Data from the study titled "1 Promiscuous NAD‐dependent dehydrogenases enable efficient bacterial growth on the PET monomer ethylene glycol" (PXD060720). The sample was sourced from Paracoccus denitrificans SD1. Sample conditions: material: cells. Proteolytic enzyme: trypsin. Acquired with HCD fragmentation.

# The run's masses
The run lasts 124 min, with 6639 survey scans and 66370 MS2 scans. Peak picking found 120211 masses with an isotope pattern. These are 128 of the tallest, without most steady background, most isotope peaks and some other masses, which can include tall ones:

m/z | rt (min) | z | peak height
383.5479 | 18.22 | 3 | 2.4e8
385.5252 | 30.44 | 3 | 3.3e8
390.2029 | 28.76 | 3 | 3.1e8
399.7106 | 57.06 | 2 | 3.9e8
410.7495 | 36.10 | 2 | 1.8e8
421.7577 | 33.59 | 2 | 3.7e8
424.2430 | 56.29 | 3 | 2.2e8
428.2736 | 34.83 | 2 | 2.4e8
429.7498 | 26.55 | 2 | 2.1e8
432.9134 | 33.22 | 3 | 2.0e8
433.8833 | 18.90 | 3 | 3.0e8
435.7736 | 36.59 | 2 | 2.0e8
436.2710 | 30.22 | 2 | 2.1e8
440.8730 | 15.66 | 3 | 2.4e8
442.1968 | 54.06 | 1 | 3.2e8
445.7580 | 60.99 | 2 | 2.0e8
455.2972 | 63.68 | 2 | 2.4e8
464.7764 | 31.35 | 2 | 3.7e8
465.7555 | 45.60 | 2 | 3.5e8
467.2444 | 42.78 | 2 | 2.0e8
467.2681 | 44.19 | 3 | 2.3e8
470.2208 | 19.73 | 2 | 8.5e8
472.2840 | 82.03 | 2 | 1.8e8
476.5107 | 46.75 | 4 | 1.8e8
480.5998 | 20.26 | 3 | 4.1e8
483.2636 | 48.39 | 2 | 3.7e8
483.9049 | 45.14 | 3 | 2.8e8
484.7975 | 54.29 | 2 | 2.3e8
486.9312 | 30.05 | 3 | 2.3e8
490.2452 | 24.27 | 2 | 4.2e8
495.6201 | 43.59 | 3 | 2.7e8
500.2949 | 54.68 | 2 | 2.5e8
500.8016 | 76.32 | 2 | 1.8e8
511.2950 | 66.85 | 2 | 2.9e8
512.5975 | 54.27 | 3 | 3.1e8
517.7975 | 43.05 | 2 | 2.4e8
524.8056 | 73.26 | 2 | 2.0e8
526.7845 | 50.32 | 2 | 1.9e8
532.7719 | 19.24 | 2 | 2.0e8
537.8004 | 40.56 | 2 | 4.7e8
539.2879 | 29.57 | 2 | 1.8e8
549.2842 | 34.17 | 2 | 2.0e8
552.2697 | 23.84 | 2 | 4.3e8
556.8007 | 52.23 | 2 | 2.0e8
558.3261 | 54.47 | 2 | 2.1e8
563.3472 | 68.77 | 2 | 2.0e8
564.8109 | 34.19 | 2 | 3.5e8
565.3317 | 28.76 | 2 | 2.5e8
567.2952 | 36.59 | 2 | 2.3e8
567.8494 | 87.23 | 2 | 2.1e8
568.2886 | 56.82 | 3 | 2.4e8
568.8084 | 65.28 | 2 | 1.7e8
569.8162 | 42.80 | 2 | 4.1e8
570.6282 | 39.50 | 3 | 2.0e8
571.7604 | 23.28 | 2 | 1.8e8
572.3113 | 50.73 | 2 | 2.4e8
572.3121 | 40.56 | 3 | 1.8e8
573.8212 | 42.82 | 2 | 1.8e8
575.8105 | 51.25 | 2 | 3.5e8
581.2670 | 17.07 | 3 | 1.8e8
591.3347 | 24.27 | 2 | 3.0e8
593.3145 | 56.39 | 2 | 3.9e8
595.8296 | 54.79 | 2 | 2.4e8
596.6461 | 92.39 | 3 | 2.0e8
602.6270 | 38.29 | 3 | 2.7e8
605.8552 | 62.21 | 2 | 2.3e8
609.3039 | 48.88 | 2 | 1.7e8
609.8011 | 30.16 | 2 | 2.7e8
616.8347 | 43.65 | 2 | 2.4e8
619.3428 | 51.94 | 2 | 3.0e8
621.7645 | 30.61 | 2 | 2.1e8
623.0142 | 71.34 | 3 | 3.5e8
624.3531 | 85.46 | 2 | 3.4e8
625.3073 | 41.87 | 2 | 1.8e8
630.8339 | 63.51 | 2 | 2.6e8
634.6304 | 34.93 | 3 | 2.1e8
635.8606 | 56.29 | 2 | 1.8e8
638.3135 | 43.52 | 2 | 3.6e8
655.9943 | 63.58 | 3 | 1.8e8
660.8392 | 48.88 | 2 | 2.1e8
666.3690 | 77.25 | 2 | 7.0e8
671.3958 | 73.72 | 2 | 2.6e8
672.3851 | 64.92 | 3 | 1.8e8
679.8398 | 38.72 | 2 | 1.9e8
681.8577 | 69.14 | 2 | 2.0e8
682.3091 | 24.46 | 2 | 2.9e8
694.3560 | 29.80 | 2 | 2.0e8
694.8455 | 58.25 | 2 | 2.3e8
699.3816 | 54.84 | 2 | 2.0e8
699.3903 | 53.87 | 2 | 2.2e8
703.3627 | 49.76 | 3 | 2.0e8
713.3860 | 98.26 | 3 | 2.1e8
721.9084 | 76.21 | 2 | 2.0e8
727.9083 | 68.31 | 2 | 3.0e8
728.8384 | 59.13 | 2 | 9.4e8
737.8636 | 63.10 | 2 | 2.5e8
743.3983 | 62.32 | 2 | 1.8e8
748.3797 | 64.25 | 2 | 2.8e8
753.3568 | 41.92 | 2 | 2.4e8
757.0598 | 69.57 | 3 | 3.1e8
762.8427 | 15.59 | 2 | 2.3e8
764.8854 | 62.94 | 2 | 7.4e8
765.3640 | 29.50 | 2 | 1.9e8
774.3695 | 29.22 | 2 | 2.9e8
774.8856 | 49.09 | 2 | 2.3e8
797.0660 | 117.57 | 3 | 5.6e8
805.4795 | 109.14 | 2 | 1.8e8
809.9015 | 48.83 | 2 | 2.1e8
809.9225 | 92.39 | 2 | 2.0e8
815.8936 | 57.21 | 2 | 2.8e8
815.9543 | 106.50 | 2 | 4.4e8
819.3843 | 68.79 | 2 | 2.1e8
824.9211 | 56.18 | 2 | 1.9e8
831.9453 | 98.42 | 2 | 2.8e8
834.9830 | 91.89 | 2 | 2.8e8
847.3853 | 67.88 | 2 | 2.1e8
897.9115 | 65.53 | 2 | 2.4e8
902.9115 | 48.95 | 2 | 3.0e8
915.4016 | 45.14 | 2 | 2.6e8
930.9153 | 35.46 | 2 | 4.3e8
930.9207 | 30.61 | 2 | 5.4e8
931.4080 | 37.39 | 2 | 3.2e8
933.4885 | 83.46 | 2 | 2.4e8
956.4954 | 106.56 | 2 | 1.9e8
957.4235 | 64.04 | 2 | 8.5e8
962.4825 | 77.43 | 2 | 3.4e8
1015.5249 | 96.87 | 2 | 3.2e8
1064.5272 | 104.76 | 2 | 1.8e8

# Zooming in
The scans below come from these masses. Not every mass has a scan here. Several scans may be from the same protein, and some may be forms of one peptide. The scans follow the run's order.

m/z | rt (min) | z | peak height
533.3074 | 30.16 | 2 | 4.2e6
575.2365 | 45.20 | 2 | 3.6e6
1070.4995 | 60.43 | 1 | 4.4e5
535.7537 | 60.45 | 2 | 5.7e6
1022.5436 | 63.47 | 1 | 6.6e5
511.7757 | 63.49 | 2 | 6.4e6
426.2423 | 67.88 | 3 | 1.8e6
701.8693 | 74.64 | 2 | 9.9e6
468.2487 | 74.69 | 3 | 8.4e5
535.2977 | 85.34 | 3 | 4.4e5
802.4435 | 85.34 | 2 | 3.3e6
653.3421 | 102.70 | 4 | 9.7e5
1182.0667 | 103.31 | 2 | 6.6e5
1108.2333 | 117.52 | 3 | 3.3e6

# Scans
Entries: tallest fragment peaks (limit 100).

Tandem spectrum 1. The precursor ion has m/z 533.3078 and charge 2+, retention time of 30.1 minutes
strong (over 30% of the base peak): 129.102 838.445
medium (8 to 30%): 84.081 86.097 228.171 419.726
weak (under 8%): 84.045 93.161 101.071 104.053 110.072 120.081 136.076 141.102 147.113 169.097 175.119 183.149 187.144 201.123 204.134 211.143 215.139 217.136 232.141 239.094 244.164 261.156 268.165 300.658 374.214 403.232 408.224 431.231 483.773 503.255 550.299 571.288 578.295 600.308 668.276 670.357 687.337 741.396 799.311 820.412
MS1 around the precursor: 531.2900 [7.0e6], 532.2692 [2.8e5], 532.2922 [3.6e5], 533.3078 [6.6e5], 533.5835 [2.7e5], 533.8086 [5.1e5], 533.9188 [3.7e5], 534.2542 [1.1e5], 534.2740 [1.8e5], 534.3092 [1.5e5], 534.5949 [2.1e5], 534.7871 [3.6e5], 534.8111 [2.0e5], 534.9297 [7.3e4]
Candidate: VKPAVYFGGK
Posterior probability: 0.99
Other contenders: none in contention
From: Glucose-1-phosphate adenylyltransferase (glgC, A1BAE7)
Peak assignments:
* 84.081 = imm. K-NH3
* 120.081 = imm. F
* 129.102 = y1-H2O
* 136.076 = imm. Y
* 147.113 = y1
* 204.134 = y2
* 211.143 = b2-NH3
* 228.171 = b2
* 261.156 = y3
* 268.165 = int(PAV)
* 403.232 = b7 2+
* 408.224 = y4
* 419.726 = y8 2+
* 431.231 = int(PAVY)
* 483.773 = y9 2+
* 571.288 = y5
* 578.295 = int(PAVYF)
* 670.357 = y6
* 741.396 = y7
* 838.445 = y8

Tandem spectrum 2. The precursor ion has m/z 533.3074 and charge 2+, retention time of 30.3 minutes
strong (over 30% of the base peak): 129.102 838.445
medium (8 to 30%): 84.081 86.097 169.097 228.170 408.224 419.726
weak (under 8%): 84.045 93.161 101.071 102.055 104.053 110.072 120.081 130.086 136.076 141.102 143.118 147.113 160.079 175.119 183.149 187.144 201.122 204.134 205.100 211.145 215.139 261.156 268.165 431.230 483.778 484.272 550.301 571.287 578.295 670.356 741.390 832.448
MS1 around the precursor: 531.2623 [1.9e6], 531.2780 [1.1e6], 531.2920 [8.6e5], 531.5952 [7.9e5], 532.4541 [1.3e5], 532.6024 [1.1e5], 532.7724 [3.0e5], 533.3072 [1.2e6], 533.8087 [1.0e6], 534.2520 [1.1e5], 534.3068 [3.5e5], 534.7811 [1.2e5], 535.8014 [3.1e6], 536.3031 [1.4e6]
Same precursor as scan 1 and at about the same time. Shared peaks include that scan's y3, y4, y5, y6, y7, y8, y8 2+ and y9 2+.
Candidate: VKPAVYFGGK
Posterior probability: 0.99
Other contenders: none in contention
From: Glucose-1-phosphate adenylyltransferase (glgC, A1BAE7)
Peak assignments:
* 84.081 = imm. K-NH3
* 120.081 = imm. F
* 129.102 = y1-H2O
* 130.086 = y1-NH3
* 136.076 = imm. Y
* 147.113 = y1
* 204.134 = y2
* 211.145 = b2-NH3
* 228.170 = b2
* 261.156 = y3
* 268.165 = int(PAV)
* 408.224 = y4
* 419.726 = y8 2+
* 431.230 = int(PAVY)
* 483.778 = y9 2+
* 571.287 = y5
* 578.295 = int(PAVYF)
* 670.356 = y6
* 741.390 = y7
* 838.445 = y8

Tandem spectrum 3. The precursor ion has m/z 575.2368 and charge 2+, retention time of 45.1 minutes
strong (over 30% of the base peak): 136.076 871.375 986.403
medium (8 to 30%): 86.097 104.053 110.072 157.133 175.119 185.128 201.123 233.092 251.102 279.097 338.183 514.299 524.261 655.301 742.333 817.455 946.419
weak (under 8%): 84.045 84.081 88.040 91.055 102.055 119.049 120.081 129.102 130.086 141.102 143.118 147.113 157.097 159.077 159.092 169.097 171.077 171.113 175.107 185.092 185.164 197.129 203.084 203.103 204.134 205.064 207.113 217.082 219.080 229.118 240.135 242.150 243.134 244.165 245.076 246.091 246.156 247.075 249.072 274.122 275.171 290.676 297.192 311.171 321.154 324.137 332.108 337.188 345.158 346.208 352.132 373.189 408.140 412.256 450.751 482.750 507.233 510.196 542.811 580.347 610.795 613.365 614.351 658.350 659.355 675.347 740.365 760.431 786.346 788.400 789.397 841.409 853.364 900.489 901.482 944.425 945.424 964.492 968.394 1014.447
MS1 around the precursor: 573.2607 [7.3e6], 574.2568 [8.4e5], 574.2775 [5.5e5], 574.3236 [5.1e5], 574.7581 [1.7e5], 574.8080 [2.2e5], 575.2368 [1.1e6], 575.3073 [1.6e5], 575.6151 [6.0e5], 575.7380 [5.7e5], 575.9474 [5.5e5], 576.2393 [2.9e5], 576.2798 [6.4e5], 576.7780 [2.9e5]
Candidate: YDESMWYR
Posterior probability: 0.99
Other contenders: none in contention
From: Glucose-1-phosphate adenylyltransferase (glgC, A1BAE7)
Peak assignments:
* 84.045 = imm. E-H2O
* 88.040 = imm. D
* 102.055 = imm. E
* 104.053 = imm. M
* 136.076 = imm. Y
* 159.092 = imm. W
* 175.119 = y1
* 217.082 = int(ES)
* 219.080 = int(SM)
* 245.076 = int(DE)
* 251.102 = a2
* 279.097 = b2
* 321.154 = y2-NH3
* 332.108 = int(DES)
* 338.183 = y2
* 408.140 = b3
* 507.233 = y3-NH3
* 524.261 = y3
* 655.301 = y4
* 742.333 = y5
* 853.364 = y6-H2O
* 871.375 = y6
* 968.394 = y7-H2O
* 986.403 = y7

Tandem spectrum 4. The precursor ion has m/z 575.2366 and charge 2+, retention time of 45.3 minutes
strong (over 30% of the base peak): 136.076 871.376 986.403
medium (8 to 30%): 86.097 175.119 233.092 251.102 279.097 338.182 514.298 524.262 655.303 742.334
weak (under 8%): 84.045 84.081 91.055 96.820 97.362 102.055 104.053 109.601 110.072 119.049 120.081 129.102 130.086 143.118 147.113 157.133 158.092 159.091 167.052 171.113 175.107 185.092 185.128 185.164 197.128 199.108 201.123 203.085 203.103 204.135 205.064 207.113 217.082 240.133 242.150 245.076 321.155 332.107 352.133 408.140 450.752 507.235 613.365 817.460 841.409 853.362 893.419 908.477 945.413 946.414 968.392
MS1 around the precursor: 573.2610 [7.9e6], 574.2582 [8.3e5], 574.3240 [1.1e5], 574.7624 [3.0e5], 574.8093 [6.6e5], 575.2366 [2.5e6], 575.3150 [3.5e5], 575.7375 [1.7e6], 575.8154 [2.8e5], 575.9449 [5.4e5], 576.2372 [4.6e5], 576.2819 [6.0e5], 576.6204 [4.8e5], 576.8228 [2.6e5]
The same precursor as scan 3 and at about the same time. Shared peaks include that scan's b3, y1, y2, y3, y4, y5, y6 and y7.
Candidate: YDESMWYR
Posterior probability: 0.99
Other contenders: none in contention
From: Glucose-1-phosphate adenylyltransferase (glgC, A1BAE7)
Peak assignments:
* 84.045 = imm. E-H2O
* 102.055 = imm. E
* 104.053 = imm. M
* 136.076 = imm. Y
* 158.092 = y1-NH3
* 159.091 = imm. W
* 175.119 = y1
* 217.082 = int(ES)
* 245.076 = int(DE)
* 251.102 = a2
* 279.097 = b2
* 321.155 = y2-NH3
* 332.107 = int(DES)
* 338.182 = y2
* 408.140 = b3
* 507.235 = y3-NH3
* 524.262 = y3
* 655.303 = y4
* 742.334 = y5
* 853.362 = y6-H2O
* 871.376 = y6
* 968.392 = y7-H2O
* 986.403 = y7

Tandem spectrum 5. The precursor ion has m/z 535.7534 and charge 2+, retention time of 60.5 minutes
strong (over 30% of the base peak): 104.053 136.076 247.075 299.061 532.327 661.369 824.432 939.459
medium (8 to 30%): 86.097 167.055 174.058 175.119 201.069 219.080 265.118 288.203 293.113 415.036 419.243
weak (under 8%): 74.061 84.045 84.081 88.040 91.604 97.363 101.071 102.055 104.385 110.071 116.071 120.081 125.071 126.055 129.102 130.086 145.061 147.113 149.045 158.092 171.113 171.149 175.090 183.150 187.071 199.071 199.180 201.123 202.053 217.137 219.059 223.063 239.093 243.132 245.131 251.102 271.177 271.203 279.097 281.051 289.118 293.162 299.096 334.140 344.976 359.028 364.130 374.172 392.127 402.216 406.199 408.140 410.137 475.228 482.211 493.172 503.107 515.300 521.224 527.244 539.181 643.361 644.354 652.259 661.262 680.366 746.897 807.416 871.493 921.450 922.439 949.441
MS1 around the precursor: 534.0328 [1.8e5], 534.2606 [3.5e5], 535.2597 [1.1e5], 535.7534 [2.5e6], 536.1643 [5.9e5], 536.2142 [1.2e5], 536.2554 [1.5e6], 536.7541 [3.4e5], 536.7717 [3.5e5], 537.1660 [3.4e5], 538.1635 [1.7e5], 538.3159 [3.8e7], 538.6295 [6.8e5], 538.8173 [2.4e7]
Candidate: MDYELMIR
Posterior probability: 0.99
Other contenders: none in contention
From: Glucose-1-phosphate adenylyltransferase (glgC, A1BAE7)
Peak assignments:
* 84.045 = imm. E-H2O
* 86.097 = imm. L/I
* 88.040 = imm. D
* 102.055 = imm. E
* 104.053 = imm. M
* 136.076 = imm. Y
* 158.092 = y1-NH3
* 175.119 = y1
* 217.137 = int(LM-CO)
* 219.080 = a2
* 243.132 = int(EL)
* 245.131 = int(LM)
* 247.075 = b2
* 251.102 = int(DY-CO)
* 265.118 = int(YE-CO)
* 271.177 = y2-NH3
* 279.097 = int(DY)
* 288.203 = y2
* 293.113 = int(YE)
* 374.172 = int(ELM)
* 392.127 = b3-H2O
* 402.216 = y3-NH3
* 406.199 = int(YEL)
* 408.140 = int(DYE)
* 410.137 = b3
* 419.243 = y3
* 515.300 = y4-NH3
* 521.224 = int(DYEL)
* 527.244 = parent-NH3 2+
* 532.327 = y4
* 539.181 = b4
* 643.361 = y5-H2O
* 652.259 = b5
* 661.369 = y5
* 824.432 = y6
* 921.450 = y7-H2O
* 922.439 = y7-NH3
* 939.459 = y7

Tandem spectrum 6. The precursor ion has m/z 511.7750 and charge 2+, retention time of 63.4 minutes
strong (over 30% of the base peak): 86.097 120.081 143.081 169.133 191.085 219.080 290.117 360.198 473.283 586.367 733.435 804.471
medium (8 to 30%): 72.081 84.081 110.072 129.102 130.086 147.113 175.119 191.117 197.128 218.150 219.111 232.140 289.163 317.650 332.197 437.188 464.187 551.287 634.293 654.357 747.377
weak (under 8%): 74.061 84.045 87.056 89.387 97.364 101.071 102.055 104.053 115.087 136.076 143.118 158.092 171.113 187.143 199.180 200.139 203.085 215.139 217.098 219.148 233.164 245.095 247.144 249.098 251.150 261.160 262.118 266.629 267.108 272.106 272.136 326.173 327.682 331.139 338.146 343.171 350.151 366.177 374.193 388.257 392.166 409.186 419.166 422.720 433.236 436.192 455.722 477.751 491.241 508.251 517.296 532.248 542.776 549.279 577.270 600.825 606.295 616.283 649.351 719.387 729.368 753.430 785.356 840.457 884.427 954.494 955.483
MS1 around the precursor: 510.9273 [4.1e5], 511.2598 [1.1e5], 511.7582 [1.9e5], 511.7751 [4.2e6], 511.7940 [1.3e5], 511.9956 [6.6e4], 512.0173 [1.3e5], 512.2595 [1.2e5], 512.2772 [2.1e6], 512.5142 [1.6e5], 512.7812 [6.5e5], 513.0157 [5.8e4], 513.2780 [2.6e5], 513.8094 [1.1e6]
Candidate: SMAFILAGGR
Posterior probability: 0.99
Other contenders: none in contention
From: Glucose-1-phosphate adenylyltransferase (glgC, A1BAE7)
Peak assignments:
* 86.097 = imm. L/I
* 104.053 = imm. M
* 120.081 = imm. F
* 158.092 = y1-NH3
* 175.119 = y1
* 191.085 = a2
* 191.117 = int(AF-CO)
* 203.085 = int(MA)
* 219.080 = b2
* 219.111 = int(AF)
* 232.140 = y2
* 233.164 = int(FI-CO)
* 261.160 = int(FI)
* 272.106 = b3-H2O
* 272.136 = y3-NH3
* 289.163 = y3
* 290.117 = b3
* 332.197 = int(AFI)
* 343.171 = y4-NH3
* 350.151 = int(MAF)
* 360.198 = y4
* 437.188 = b4
* 473.283 = y5
* 586.367 = y6
* 733.435 = y7
* 804.471 = y8

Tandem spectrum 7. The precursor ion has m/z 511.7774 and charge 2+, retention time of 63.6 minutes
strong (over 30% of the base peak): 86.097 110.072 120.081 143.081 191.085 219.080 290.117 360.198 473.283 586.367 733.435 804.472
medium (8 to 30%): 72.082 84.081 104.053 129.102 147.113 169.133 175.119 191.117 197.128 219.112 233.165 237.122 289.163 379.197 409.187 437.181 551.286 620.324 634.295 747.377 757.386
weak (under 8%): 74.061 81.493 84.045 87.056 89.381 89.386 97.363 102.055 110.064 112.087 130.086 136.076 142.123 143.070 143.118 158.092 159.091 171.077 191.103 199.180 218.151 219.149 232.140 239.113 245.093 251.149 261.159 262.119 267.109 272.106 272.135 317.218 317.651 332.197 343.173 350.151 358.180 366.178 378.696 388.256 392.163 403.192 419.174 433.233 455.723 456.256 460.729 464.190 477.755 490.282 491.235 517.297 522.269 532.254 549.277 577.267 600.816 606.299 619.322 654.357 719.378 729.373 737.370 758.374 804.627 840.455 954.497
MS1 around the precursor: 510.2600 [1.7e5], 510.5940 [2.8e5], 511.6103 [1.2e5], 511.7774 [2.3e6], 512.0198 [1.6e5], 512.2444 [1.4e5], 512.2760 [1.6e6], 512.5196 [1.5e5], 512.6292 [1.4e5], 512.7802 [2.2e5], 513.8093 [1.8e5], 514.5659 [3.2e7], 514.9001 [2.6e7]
Same precursor as scan 6 and at about the same time. The peaks in common include scan 6's y1, y2, y3, y4, y5, y6, y7 and y8.
Candidate: SMAFILAGGR
Posterior probability: 0.99
Other contenders: none in contention
From: Glucose-1-phosphate adenylyltransferase (glgC, A1BAE7)
Peak assignments:
* 86.097 = imm. L/I
* 104.053 = imm. M
* 112.087 = imm. R-NH3
* 120.081 = imm. F
* 158.092 = y1-NH3
* 175.119 = y1
* 191.085 = a2
* 191.117 = int(AF-CO)
* 219.080 = b2
* 219.112 = int(AF)
* 232.140 = y2
* 233.165 = int(FI-CO)
* 261.159 = int(FI)
* 262.119 = a3
* 272.106 = b3-H2O
* 272.135 = y3-NH3
* 289.163 = y3
* 290.117 = b3
* 332.197 = int(AFI)
* 343.173 = y4-NH3
* 350.151 = int(MAF)
* 360.198 = y4
* 409.187 = a4
* 419.174 = b4-H2O
* 437.181 = b4
* 456.256 = y5-NH3
* 473.283 = y5
* 532.254 = b5-H2O
* 586.367 = y6
* 733.435 = y7
* 804.472 = y8

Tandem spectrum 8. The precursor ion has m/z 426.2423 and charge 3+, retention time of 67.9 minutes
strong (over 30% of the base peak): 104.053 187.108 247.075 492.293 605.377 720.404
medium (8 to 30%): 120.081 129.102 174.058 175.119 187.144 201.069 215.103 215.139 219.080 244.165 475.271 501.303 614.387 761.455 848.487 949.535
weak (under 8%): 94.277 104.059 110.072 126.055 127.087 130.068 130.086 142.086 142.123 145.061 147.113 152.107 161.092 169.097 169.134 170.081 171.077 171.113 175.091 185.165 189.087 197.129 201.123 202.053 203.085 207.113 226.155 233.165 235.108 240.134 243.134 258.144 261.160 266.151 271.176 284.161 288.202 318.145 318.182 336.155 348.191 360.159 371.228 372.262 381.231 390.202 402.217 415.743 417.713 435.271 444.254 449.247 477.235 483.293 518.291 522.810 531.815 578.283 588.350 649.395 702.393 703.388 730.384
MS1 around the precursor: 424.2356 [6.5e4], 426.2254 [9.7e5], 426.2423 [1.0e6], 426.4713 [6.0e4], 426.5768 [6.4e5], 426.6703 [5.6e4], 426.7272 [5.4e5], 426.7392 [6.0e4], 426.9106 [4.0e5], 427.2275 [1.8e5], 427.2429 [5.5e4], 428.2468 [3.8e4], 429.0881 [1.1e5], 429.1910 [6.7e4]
Candidate: DVITSFLEKPK
Posterior probability: 0.99
Other contenders: none in contention
From: Glucose-1-phosphate adenylyltransferase (glgC, A1BAE7)
Peak assignments:
* 120.081 = imm. F
* 129.102 = y1-H2O
* 130.086 = y1-NH3
* 147.113 = y1
* 187.108 = a2
* 215.103 = b2
* 226.155 = y2-H2O
* 244.165 = y2
* 318.145 = int(TSF-H2O)
* 336.155 = int(TSF)
* 348.191 = int(SFL)
* 371.228 = int(LEK)
* 372.262 = y3
* 381.231 = y6 2+
* 390.202 = int(FLE)
* 415.743 = y7-H2O 2+
* 475.271 = y8 2+
* 477.235 = int(SFLE)
* 483.293 = y4-H2O
* 501.303 = y4
* 522.810 = y9-H2O 2+
* 531.815 = y9 2+
* 614.387 = y5
* 761.455 = y6
* 848.487 = y7
* 949.535 = y8
Apparently also in the isolation window: MDLGFLR (2+, m/z 426.23): y1 175.119, b2 247.075, y2 288.202, b3 360.159, y3 435.271, y4 492.293, y5 605.377, y6 720.404

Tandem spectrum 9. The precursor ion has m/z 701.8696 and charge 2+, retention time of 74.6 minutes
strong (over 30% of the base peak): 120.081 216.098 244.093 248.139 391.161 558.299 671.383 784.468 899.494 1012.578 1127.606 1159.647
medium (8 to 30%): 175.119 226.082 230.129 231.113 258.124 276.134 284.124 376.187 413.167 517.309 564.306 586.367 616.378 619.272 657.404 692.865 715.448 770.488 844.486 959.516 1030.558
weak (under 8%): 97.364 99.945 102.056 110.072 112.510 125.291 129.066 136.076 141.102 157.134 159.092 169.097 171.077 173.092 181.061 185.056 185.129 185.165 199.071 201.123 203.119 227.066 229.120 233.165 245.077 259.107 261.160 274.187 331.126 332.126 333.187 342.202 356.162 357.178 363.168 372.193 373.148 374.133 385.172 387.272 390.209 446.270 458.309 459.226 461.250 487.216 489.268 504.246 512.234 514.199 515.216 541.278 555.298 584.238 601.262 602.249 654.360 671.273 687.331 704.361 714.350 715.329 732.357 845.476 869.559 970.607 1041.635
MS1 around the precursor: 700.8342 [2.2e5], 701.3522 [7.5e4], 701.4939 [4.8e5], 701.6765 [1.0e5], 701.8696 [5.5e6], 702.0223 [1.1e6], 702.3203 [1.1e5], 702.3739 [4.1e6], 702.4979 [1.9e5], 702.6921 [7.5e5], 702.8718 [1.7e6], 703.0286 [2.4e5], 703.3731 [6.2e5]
Candidate: NEFLDILPASQR
Posterior probability: 0.99
Other contenders: none in contention
From: Glucose-1-phosphate adenylyltransferase (glgC, A1BAE7)
Peak assignments:
* 102.056 = imm. E
* 120.081 = imm. F
* 141.102 = int(PA-CO)
* 169.097 = int(PA)
* 175.119 = y1
* 201.123 = int(LD-CO)
* 216.098 = a2
* 226.082 = b2-H2O
* 227.066 = b2-NH3
* 229.120 = int(LD)
* 233.165 = int(FL-CO)
* 244.093 = b2
* 261.160 = int(FL)
* 342.202 = int(LDI)
* 363.168 = a3
* 373.148 = b3-H2O
* 374.133 = b3-NH3
* 376.187 = int(FLD)
* 390.209 = y3
* 391.161 = b3
* 461.250 = y4
* 487.216 = b4-NH3
* 489.268 = int(FLDI)
* 504.246 = b4
* 541.278 = y5-NH3
* 558.299 = y5
* 601.262 = b5-H2O
* 602.249 = b5-NH3
* 619.272 = b5
* 654.360 = y6-NH3
* 671.383 = y6
* 692.865 = parent-H2O 2+
* 704.361 = a6
* 714.350 = b6-H2O
* 715.329 = b6-NH3
* 732.357 = b6
* 784.468 = y7
* 899.494 = y8
* 1012.578 = y9
* 1159.647 = y10
Apparently also in the isolation window: TNDEAGDGTTTATVLAQAIVR (3+, m/z 702.02): y2 274.187, b3 331.126, y3 387.272, y4 458.309, y5 586.367, y6 657.404, y7 770.488, y8 869.559, y9 970.607, y10 1041.635

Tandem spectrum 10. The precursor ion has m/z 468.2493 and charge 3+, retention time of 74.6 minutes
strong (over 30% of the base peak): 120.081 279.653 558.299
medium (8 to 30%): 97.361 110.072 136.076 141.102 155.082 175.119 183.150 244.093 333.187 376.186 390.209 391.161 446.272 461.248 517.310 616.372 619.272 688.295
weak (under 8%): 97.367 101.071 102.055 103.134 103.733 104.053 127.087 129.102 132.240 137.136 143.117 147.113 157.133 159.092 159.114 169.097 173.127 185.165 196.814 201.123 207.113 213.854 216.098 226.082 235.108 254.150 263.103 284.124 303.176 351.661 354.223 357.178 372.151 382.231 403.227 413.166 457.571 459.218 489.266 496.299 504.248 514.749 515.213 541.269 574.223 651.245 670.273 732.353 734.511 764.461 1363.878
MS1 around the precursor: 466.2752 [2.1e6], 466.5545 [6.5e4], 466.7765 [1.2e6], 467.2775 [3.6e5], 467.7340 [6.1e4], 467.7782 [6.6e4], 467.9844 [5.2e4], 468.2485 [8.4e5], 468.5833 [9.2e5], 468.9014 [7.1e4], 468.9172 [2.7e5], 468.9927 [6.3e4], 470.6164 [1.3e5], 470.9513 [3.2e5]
Same neutral mass as scan 9, in a different charge state and at about the same time. Recurring here: that scan's b3, b4, b5, b6, y1, y3, y4 and y5.
Candidate: NEFLDILPASQR
Posterior probability: 0.99
Other contenders: none in contention
From: Glucose-1-phosphate adenylyltransferase (glgC, A1BAE7)
Peak assignments:
* 101.071 = imm. Q
* 102.055 = imm. E
* 120.081 = imm. F
* 141.102 = int(PA-CO)
* 169.097 = int(PA)
* 175.119 = y1
* 216.098 = a2
* 226.082 = b2-H2O
* 244.093 = b2
* 279.653 = y5 2+
* 303.176 = y2
* 376.186 = int(FLD)
* 390.209 = y3
* 391.161 = b3
* 461.248 = y4
* 504.248 = b4
* 541.269 = y5-NH3
* 558.299 = y5
* 619.272 = b5
* 732.353 = b6

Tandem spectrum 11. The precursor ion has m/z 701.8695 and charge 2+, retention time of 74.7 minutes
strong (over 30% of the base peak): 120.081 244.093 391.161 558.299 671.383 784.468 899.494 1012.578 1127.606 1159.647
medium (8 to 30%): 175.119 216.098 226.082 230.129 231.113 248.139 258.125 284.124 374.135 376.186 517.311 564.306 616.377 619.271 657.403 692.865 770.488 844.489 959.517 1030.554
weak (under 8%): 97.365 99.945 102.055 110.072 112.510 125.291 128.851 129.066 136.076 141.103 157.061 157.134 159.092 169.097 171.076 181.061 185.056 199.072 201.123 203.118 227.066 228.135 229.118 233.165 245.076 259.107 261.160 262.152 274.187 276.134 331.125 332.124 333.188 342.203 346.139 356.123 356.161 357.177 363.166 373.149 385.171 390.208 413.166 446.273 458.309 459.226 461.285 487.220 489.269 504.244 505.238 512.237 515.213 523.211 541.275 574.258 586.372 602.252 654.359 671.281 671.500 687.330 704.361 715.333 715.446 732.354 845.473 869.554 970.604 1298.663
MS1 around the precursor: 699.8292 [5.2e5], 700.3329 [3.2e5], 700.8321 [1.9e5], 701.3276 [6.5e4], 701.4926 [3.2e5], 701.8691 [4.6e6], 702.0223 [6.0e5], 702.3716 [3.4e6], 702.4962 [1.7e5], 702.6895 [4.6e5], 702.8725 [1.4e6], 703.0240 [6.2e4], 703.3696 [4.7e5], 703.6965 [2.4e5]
Same precursor as scan 9 and at about the same time. The peaks in common include that scan's y1, y3, y5, y6, y7, y8, y9 and y10.
Candidate: NEFLDILPASQR
Posterior probability: 0.99
Other contenders: none in contention
From: Glucose-1-phosphate adenylyltransferase (glgC, A1BAE7)
Peak assignments:
* 102.055 = imm. E
* 120.081 = imm. F
* 141.103 = int(PA-CO)
* 169.097 = int(PA)
* 175.119 = y1
* 201.123 = int(LD-CO)
* 216.098 = a2
* 226.082 = b2-H2O
* 227.066 = b2-NH3
* 229.118 = int(LD)
* 233.165 = int(FL-CO)
* 244.093 = b2
* 261.160 = int(FL)
* 342.203 = int(LDI)
* 363.166 = a3
* 373.149 = b3-H2O
* 374.135 = b3-NH3
* 376.186 = int(FLD)
* 390.208 = y3
* 391.161 = b3
* 487.220 = b4-NH3
* 489.269 = int(FLDI)
* 504.244 = b4
* 541.275 = y5-NH3
* 558.299 = y5
* 619.271 = b5
* 654.359 = y6-NH3
* 671.383 = y6
* 692.865 = parent-H2O 2+
* 704.361 = a6
* 715.333 = b6-NH3
* 732.354 = b6
* 784.468 = y7
* 899.494 = y8
* 1012.578 = y9
* 1159.647 = y10
Apparently also in the isolation window: TNDEAGDGTTTATVLAQAIVR (3+, m/z 702.02): y2 274.187, b3 331.125, y4 458.309, y6 657.403, y7 770.488, y8 869.554, y9 970.604

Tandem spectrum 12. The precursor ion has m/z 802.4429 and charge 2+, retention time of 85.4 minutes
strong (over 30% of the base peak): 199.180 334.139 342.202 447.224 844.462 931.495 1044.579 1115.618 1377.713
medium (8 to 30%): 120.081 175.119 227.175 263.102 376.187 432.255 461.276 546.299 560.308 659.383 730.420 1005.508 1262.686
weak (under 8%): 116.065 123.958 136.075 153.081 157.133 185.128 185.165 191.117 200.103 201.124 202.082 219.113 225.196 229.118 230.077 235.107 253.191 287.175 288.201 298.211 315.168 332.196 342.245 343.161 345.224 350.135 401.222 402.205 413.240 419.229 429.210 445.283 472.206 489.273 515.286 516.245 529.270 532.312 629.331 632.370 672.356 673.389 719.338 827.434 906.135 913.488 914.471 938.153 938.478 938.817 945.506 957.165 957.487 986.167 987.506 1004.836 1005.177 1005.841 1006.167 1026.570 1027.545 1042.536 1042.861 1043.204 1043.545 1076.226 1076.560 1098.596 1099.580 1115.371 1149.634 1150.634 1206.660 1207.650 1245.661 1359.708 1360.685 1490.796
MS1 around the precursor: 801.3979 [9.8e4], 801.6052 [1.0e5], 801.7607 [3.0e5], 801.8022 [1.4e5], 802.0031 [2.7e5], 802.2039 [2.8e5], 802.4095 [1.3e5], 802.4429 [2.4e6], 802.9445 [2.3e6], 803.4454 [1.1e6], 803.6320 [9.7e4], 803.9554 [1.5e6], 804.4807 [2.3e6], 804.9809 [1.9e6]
Candidate: IIDFALSNALNSGIR
Posterior probability: 0.99
Other contenders: none in contention
From: Glucose-1-phosphate adenylyltransferase (glgC, A1BAE7)
Peak assignments:
* 120.081 = imm. F
* 157.133 = int(AL-CO)
* 175.119 = y1
* 185.128 = int(AL)
* 191.117 = int(FA-CO)
* 199.180 = a2
* 201.124 = int(LS)
* 202.082 = int(SN)
* 219.113 = int(FA)
* 227.175 = b2
* 229.118 = int(ID)
* 235.107 = int(DF-CO)
* 263.102 = int(DF)
* 288.201 = y2
* 315.168 = int(LSN)
* 332.196 = int(FAL)
* 334.139 = int(DFA)
* 342.202 = b3
* 345.224 = y3
* 376.187 = int(IDF)
* 419.229 = int(FALS)
* 432.255 = y4
* 447.224 = int(IDFA)
* 461.276 = a4
* 489.273 = b4
* 529.270 = y5-NH3
* 532.312 = a5
* 546.299 = y5
* 560.308 = b5
* 659.383 = y6
* 673.389 = b6
* 730.420 = y7
* 827.434 = y8-NH3
* 844.462 = y8
* 913.488 = y9-H2O
* 914.471 = y9-NH3
* 931.495 = y9
* 945.506 = b9
* 1026.570 = y10-H2O
* 1027.545 = y10-NH3
* 1044.579 = y10
* 1098.596 = y11-NH3
* 1115.618 = y11
* 1245.661 = y12-NH3
* 1262.686 = y12
* 1359.708 = y13-H2O
* 1360.685 = y13-NH3
* 1377.713 = y13
* 1490.796 = y14
Apparently also in the isolation window: NDIEVVAINDLGPVETNAHLLR (3+, m/z 801.43): b2 230.077, b3 343.161, b4 472.206, y10 1149.634, y11 1206.660

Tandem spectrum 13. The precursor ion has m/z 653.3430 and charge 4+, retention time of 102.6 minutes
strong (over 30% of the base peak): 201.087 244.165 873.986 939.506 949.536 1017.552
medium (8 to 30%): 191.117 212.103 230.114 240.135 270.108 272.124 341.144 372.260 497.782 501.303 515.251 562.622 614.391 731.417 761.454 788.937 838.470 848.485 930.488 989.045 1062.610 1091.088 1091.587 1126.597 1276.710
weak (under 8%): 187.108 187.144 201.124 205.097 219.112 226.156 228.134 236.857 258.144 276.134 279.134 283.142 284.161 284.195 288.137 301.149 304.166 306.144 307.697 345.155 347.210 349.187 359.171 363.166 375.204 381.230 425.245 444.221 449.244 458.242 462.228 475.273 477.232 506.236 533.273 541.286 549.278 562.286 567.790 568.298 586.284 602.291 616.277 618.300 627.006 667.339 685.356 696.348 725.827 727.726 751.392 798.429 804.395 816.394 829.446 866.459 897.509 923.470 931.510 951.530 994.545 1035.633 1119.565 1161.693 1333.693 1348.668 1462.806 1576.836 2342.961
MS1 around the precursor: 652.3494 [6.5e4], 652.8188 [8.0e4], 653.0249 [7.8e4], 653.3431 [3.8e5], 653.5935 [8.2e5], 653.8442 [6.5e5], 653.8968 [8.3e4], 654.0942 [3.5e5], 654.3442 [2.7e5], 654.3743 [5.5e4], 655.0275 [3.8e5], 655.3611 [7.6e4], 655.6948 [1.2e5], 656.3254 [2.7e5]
Compared with scan 8, this peptide measures about 1333.64 Da heavier. The peaks in common include scan 8's y3, y4, y5, y6, y6 2+, y7, y8 and y8 2+.
Candidate: AEASAFGVMAVDGKDVITSFLEKPK
Posterior probability: 0.99
Other contenders: none in contention
From: Glucose-1-phosphate adenylyltransferase (glgC, A1BAE7)
Peak assignments:
* 191.117 = int(AF-CO)
* 201.087 = b2
* 205.097 = int(FG)
* 212.103 = int(ASA-H2O)
* 219.112 = int(AF)
* 226.156 = y2-H2O
* 230.114 = int(ASA)
* 240.135 = int(EK-H2O)
* 244.165 = y2
* 258.144 = int(EK)
* 272.124 = b3
* 276.134 = int(AFG)
* 288.137 = int(GVM)
* 301.149 = int(DGK)
* 304.166 = int(FGV)
* 306.144 = int(SAF)
* 307.697 = y5 2+
* 341.144 = b4-H2O
* 363.166 = int(SAFG)
* 372.260 = y3
* 375.204 = int(AFGV)
* 381.230 = y6 2+
* 475.273 = y8 2+
* 477.232 = int(SFLE)
* 501.303 = y4
* 614.391 = y5
* 616.277 = b7-H2O
* 727.726 = y20 3+
* 731.417 = y13 2+
* 751.392 = y21 3+
* 761.454 = y6
* 788.937 = y14 2+
* 829.446 = y15-H2O 2+
* 838.470 = y15 2+
* 848.485 = y7
* 873.986 = y16 2+
* 930.488 = y17-H2O 2+
* 931.510 = y8-H2O
* 939.506 = y17 2+
* 949.536 = y8
* 989.045 = y18 2+
* 1017.552 = y19 2+
* 1062.610 = y9
* 1091.088 = y20 2+
* 1091.587 = y20 2+ isotope
* 1126.597 = y21 2+
* 1161.693 = y10
* 1276.710 = y11
* 1576.836 = y14

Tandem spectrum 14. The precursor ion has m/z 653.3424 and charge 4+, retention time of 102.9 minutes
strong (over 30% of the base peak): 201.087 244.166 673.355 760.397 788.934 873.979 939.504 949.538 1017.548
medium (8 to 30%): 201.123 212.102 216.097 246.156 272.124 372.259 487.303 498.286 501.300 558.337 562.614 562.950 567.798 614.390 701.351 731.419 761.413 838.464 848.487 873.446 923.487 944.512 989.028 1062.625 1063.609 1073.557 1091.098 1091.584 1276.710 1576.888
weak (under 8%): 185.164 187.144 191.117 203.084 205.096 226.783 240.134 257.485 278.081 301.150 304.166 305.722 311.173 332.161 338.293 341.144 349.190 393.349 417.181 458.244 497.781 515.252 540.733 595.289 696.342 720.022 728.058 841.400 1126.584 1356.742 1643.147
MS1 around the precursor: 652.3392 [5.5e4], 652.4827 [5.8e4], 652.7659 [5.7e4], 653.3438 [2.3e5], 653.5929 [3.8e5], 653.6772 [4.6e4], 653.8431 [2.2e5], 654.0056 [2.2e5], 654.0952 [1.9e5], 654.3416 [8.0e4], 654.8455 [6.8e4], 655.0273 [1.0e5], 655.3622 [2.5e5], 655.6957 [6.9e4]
Same precursor as scan 13 and at about the same time. Recurring here: that scan's y14 2+, y15 2+, y16 2+, y17 2+, y18 2+, y19 2+, y20 2+ and y21 2+.
Candidate: AEASAFGVMAVDGKDVITSFLEKPK
Posterior probability: 0.99
Other contenders: none in contention
From: Glucose-1-phosphate adenylyltransferase (glgC, A1BAE7)
Peak assignments:
* 201.087 = b2
* 203.084 = int(MA)
* 205.096 = int(FG)
* 244.166 = y2
* 272.124 = b3
* 301.150 = int(DGK)
* 304.166 = int(FGV)
* 341.144 = b4-H2O
* 372.259 = y3
* 417.181 = int(MAVD)
* 501.300 = y4
* 614.390 = y5
* 731.419 = y13 2+
* 788.934 = y14 2+
* 838.464 = y15 2+
* 848.487 = y7
* 873.979 = y16 2+
* 939.504 = y17 2+
* 949.538 = y8
* 989.028 = y18 2+
* 1017.548 = y19 2+
* 1062.625 = y9
* 1091.098 = y20 2+
* 1126.584 = y21 2+
* 1276.710 = y11

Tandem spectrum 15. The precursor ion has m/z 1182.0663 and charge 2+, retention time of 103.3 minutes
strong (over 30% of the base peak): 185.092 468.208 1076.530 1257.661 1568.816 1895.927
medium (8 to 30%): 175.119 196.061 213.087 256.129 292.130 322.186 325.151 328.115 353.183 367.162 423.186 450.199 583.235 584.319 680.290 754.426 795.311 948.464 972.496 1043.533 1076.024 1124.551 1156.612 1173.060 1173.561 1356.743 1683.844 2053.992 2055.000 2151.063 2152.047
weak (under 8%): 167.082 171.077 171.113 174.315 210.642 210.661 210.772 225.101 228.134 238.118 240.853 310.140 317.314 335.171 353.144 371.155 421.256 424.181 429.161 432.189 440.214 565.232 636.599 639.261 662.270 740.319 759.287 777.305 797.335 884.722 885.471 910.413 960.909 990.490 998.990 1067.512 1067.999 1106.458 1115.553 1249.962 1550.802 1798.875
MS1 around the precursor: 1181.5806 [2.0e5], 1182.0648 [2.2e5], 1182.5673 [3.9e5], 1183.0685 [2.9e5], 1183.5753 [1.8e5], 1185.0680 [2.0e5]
Candidate: DPPGTPDDPDVTLASMGIYVFR
Posterior probability: 0.99
Other contenders: none in contention
From: Glucose-1-phosphate adenylyltransferase (glgC, A1BAE7)
Peak assignments:
* 171.113 = int(GI)
* 175.119 = y1
* 185.092 = a2
* 213.087 = b2
* 238.118 = int(PGT-H2O)
* 256.129 = int(PGT)
* 292.130 = b3-H2O
* 310.140 = b3
* 322.186 = y2
* 328.115 = int(PDD)
* 353.183 = int(PPGT)
* 367.162 = b4
* 371.155 = int(GTPD)
* 421.256 = y3
* 429.161 = int(TPDD)
* 440.214 = a5
* 450.199 = b5-H2O
* 468.208 = b5
* 583.235 = int(PGTPDD)
* 584.319 = y4
* 639.261 = int(PDDPDV)
* 662.270 = b7-H2O
* 680.290 = b7
* 754.426 = y6
* 777.305 = b8-H2O
* 795.311 = b8
* 885.471 = y7
* 948.464 = y17 2+
* 972.496 = y8
* 998.990 = y18 2+
* 1043.533 = y9
* 1067.512 = y20-NH3 2+
* 1076.024 = y20 2+
* 1076.530 = y20 2+ isotope
* 1106.458 = b11
* 1115.553 = y21-H2O 2+
* 1124.551 = y21 2+
* 1156.612 = y10
* 1173.060 = parent-H2O 2+
* 1173.561 = parent-NH3 2+
* 1257.661 = y11
* 1356.743 = y12
* 1550.802 = y14-H2O
* 1568.816 = y14
* 1683.844 = y15
* 1798.875 = y16
* 1895.927 = y17
* 2053.992 = y19
* 2055.000 = y19 isotope
* 2151.063 = y20

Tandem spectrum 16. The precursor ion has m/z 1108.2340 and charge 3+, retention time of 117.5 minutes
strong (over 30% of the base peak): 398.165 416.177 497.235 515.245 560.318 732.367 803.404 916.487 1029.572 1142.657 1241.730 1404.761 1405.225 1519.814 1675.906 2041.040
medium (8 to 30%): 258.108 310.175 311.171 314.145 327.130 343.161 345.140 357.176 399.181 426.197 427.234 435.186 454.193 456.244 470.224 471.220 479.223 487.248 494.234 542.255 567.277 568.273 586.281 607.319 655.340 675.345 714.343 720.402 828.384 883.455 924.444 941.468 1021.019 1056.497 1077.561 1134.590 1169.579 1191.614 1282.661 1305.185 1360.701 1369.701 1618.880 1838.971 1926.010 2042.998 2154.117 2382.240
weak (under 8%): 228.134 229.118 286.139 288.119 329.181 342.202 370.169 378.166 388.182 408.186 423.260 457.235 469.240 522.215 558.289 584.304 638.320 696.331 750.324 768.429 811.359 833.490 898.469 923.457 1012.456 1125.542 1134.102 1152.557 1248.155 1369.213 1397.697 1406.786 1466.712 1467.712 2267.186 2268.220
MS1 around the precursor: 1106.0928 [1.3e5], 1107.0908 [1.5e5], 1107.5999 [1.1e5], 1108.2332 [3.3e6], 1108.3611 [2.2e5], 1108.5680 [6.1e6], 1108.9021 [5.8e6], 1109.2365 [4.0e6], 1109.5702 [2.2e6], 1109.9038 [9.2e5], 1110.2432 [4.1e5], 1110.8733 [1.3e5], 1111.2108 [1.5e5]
Candidate: GTADAVAQNIDIIDSYGVDYVLILAGDHIYK
Posterior probability: 0.99
Other contenders: none in contention
From: Glucose-1-phosphate adenylyltransferase (glgC, A1BAE7)
Peak assignments:
* 228.134 = int(NI)
* 229.118 = int(ID)
* 258.108 = int(ADA)
* 286.139 = int(DAV)
* 288.119 = int(TAD)
* 310.175 = y2
* 314.145 = int(AQN)
* 327.130 = b4-H2O
* 342.202 = int(IDI)
* 343.161 = int(NID)
* 345.140 = b4
* 357.176 = int(ADAV)
* 378.166 = int(VDY)
* 388.182 = a5
* 398.165 = b5-H2O
* 416.177 = b5
* 423.260 = y3
* 435.186 = int(YGVD)
* 456.244 = int(NIDI)
* 471.220 = int(QNID)
* 487.248 = a6
* 497.235 = b6-H2O
* 515.245 = b6
* 558.289 = a7
* 560.318 = y4
* 568.273 = b7-H2O
* 586.281 = b7
* 675.345 = y5
* 696.331 = b8-H2O
* 714.343 = b8
* 732.367 = y6
* 803.404 = y7
* 811.359 = b9-NH3
* 828.384 = b9
* 898.469 = y8-H2O
* 916.487 = y8
* 923.457 = b10-H2O
* 924.444 = b10-NH3
* 941.468 = b10
* 1021.019 = y18 2+
* 1029.572 = y9
* 1056.497 = b11
* 1077.561 = y19 2+
* 1134.102 = y20 2+
* 1142.657 = y10
* 1152.557 = b12-NH3
* 1169.579 = b12
* 1191.614 = y21 2+
* 1241.730 = y11
* 1248.155 = y22 2+
* 1282.661 = b13
* 1305.185 = y23 2+
* 1360.701 = y24-NH3 2+
* 1369.213 = y24 2+
* 1369.701 = a14
* 1397.697 = b14
* 1466.712 = b15-H2O
* 1467.712 = b15-H2O isotope
* 1519.814 = y13
* 1618.880 = y14
* 1675.906 = y15
* 1838.971 = y16
* 1926.010 = y17
* 2041.040 = y18
* 2154.117 = y19
* 2267.186 = y20
* 2382.240 = y21

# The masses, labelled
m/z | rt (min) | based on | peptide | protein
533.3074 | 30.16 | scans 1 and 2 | VKPAVYFGGK | glgC
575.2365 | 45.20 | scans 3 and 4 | YDESMWYR | glgC
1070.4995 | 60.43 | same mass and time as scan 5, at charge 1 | MDYELMIR | glgC
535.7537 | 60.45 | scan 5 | MDYELMIR | glgC
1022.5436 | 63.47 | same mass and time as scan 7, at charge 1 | SMAFILAGGR | glgC
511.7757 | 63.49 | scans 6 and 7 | SMAFILAGGR | glgC
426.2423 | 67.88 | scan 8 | DVITSFLEKPK | glgC
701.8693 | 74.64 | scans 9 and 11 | NEFLDILPASQR | glgC
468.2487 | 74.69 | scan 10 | NEFLDILPASQR | glgC
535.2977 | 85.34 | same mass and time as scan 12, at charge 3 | IIDFALSNALNSGIR | glgC
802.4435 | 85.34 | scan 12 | IIDFALSNALNSGIR | glgC
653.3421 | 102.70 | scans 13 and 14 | AEASAFGVMAVDGKDVITSFLEKPK | glgC
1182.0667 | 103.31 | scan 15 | DPPGTPDDPDVTLASMGIYVFR | glgC
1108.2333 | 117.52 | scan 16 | GTADAVAQNIDIIDSYGVDYVLILAGDHIYK | glgC

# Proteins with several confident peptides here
- Scans 1, 2, 3, 4, 5, 6, 7, 8, 9, 10, 11, 12, 13, 14, 15 and 16: 10 peptides of Glucose-1-phosphate adenylyltransferase (glgC, A1BAE7). These scans cover residues 12-21, 33-42, 45-59, 88-146 and 165-211 of its 420 residues.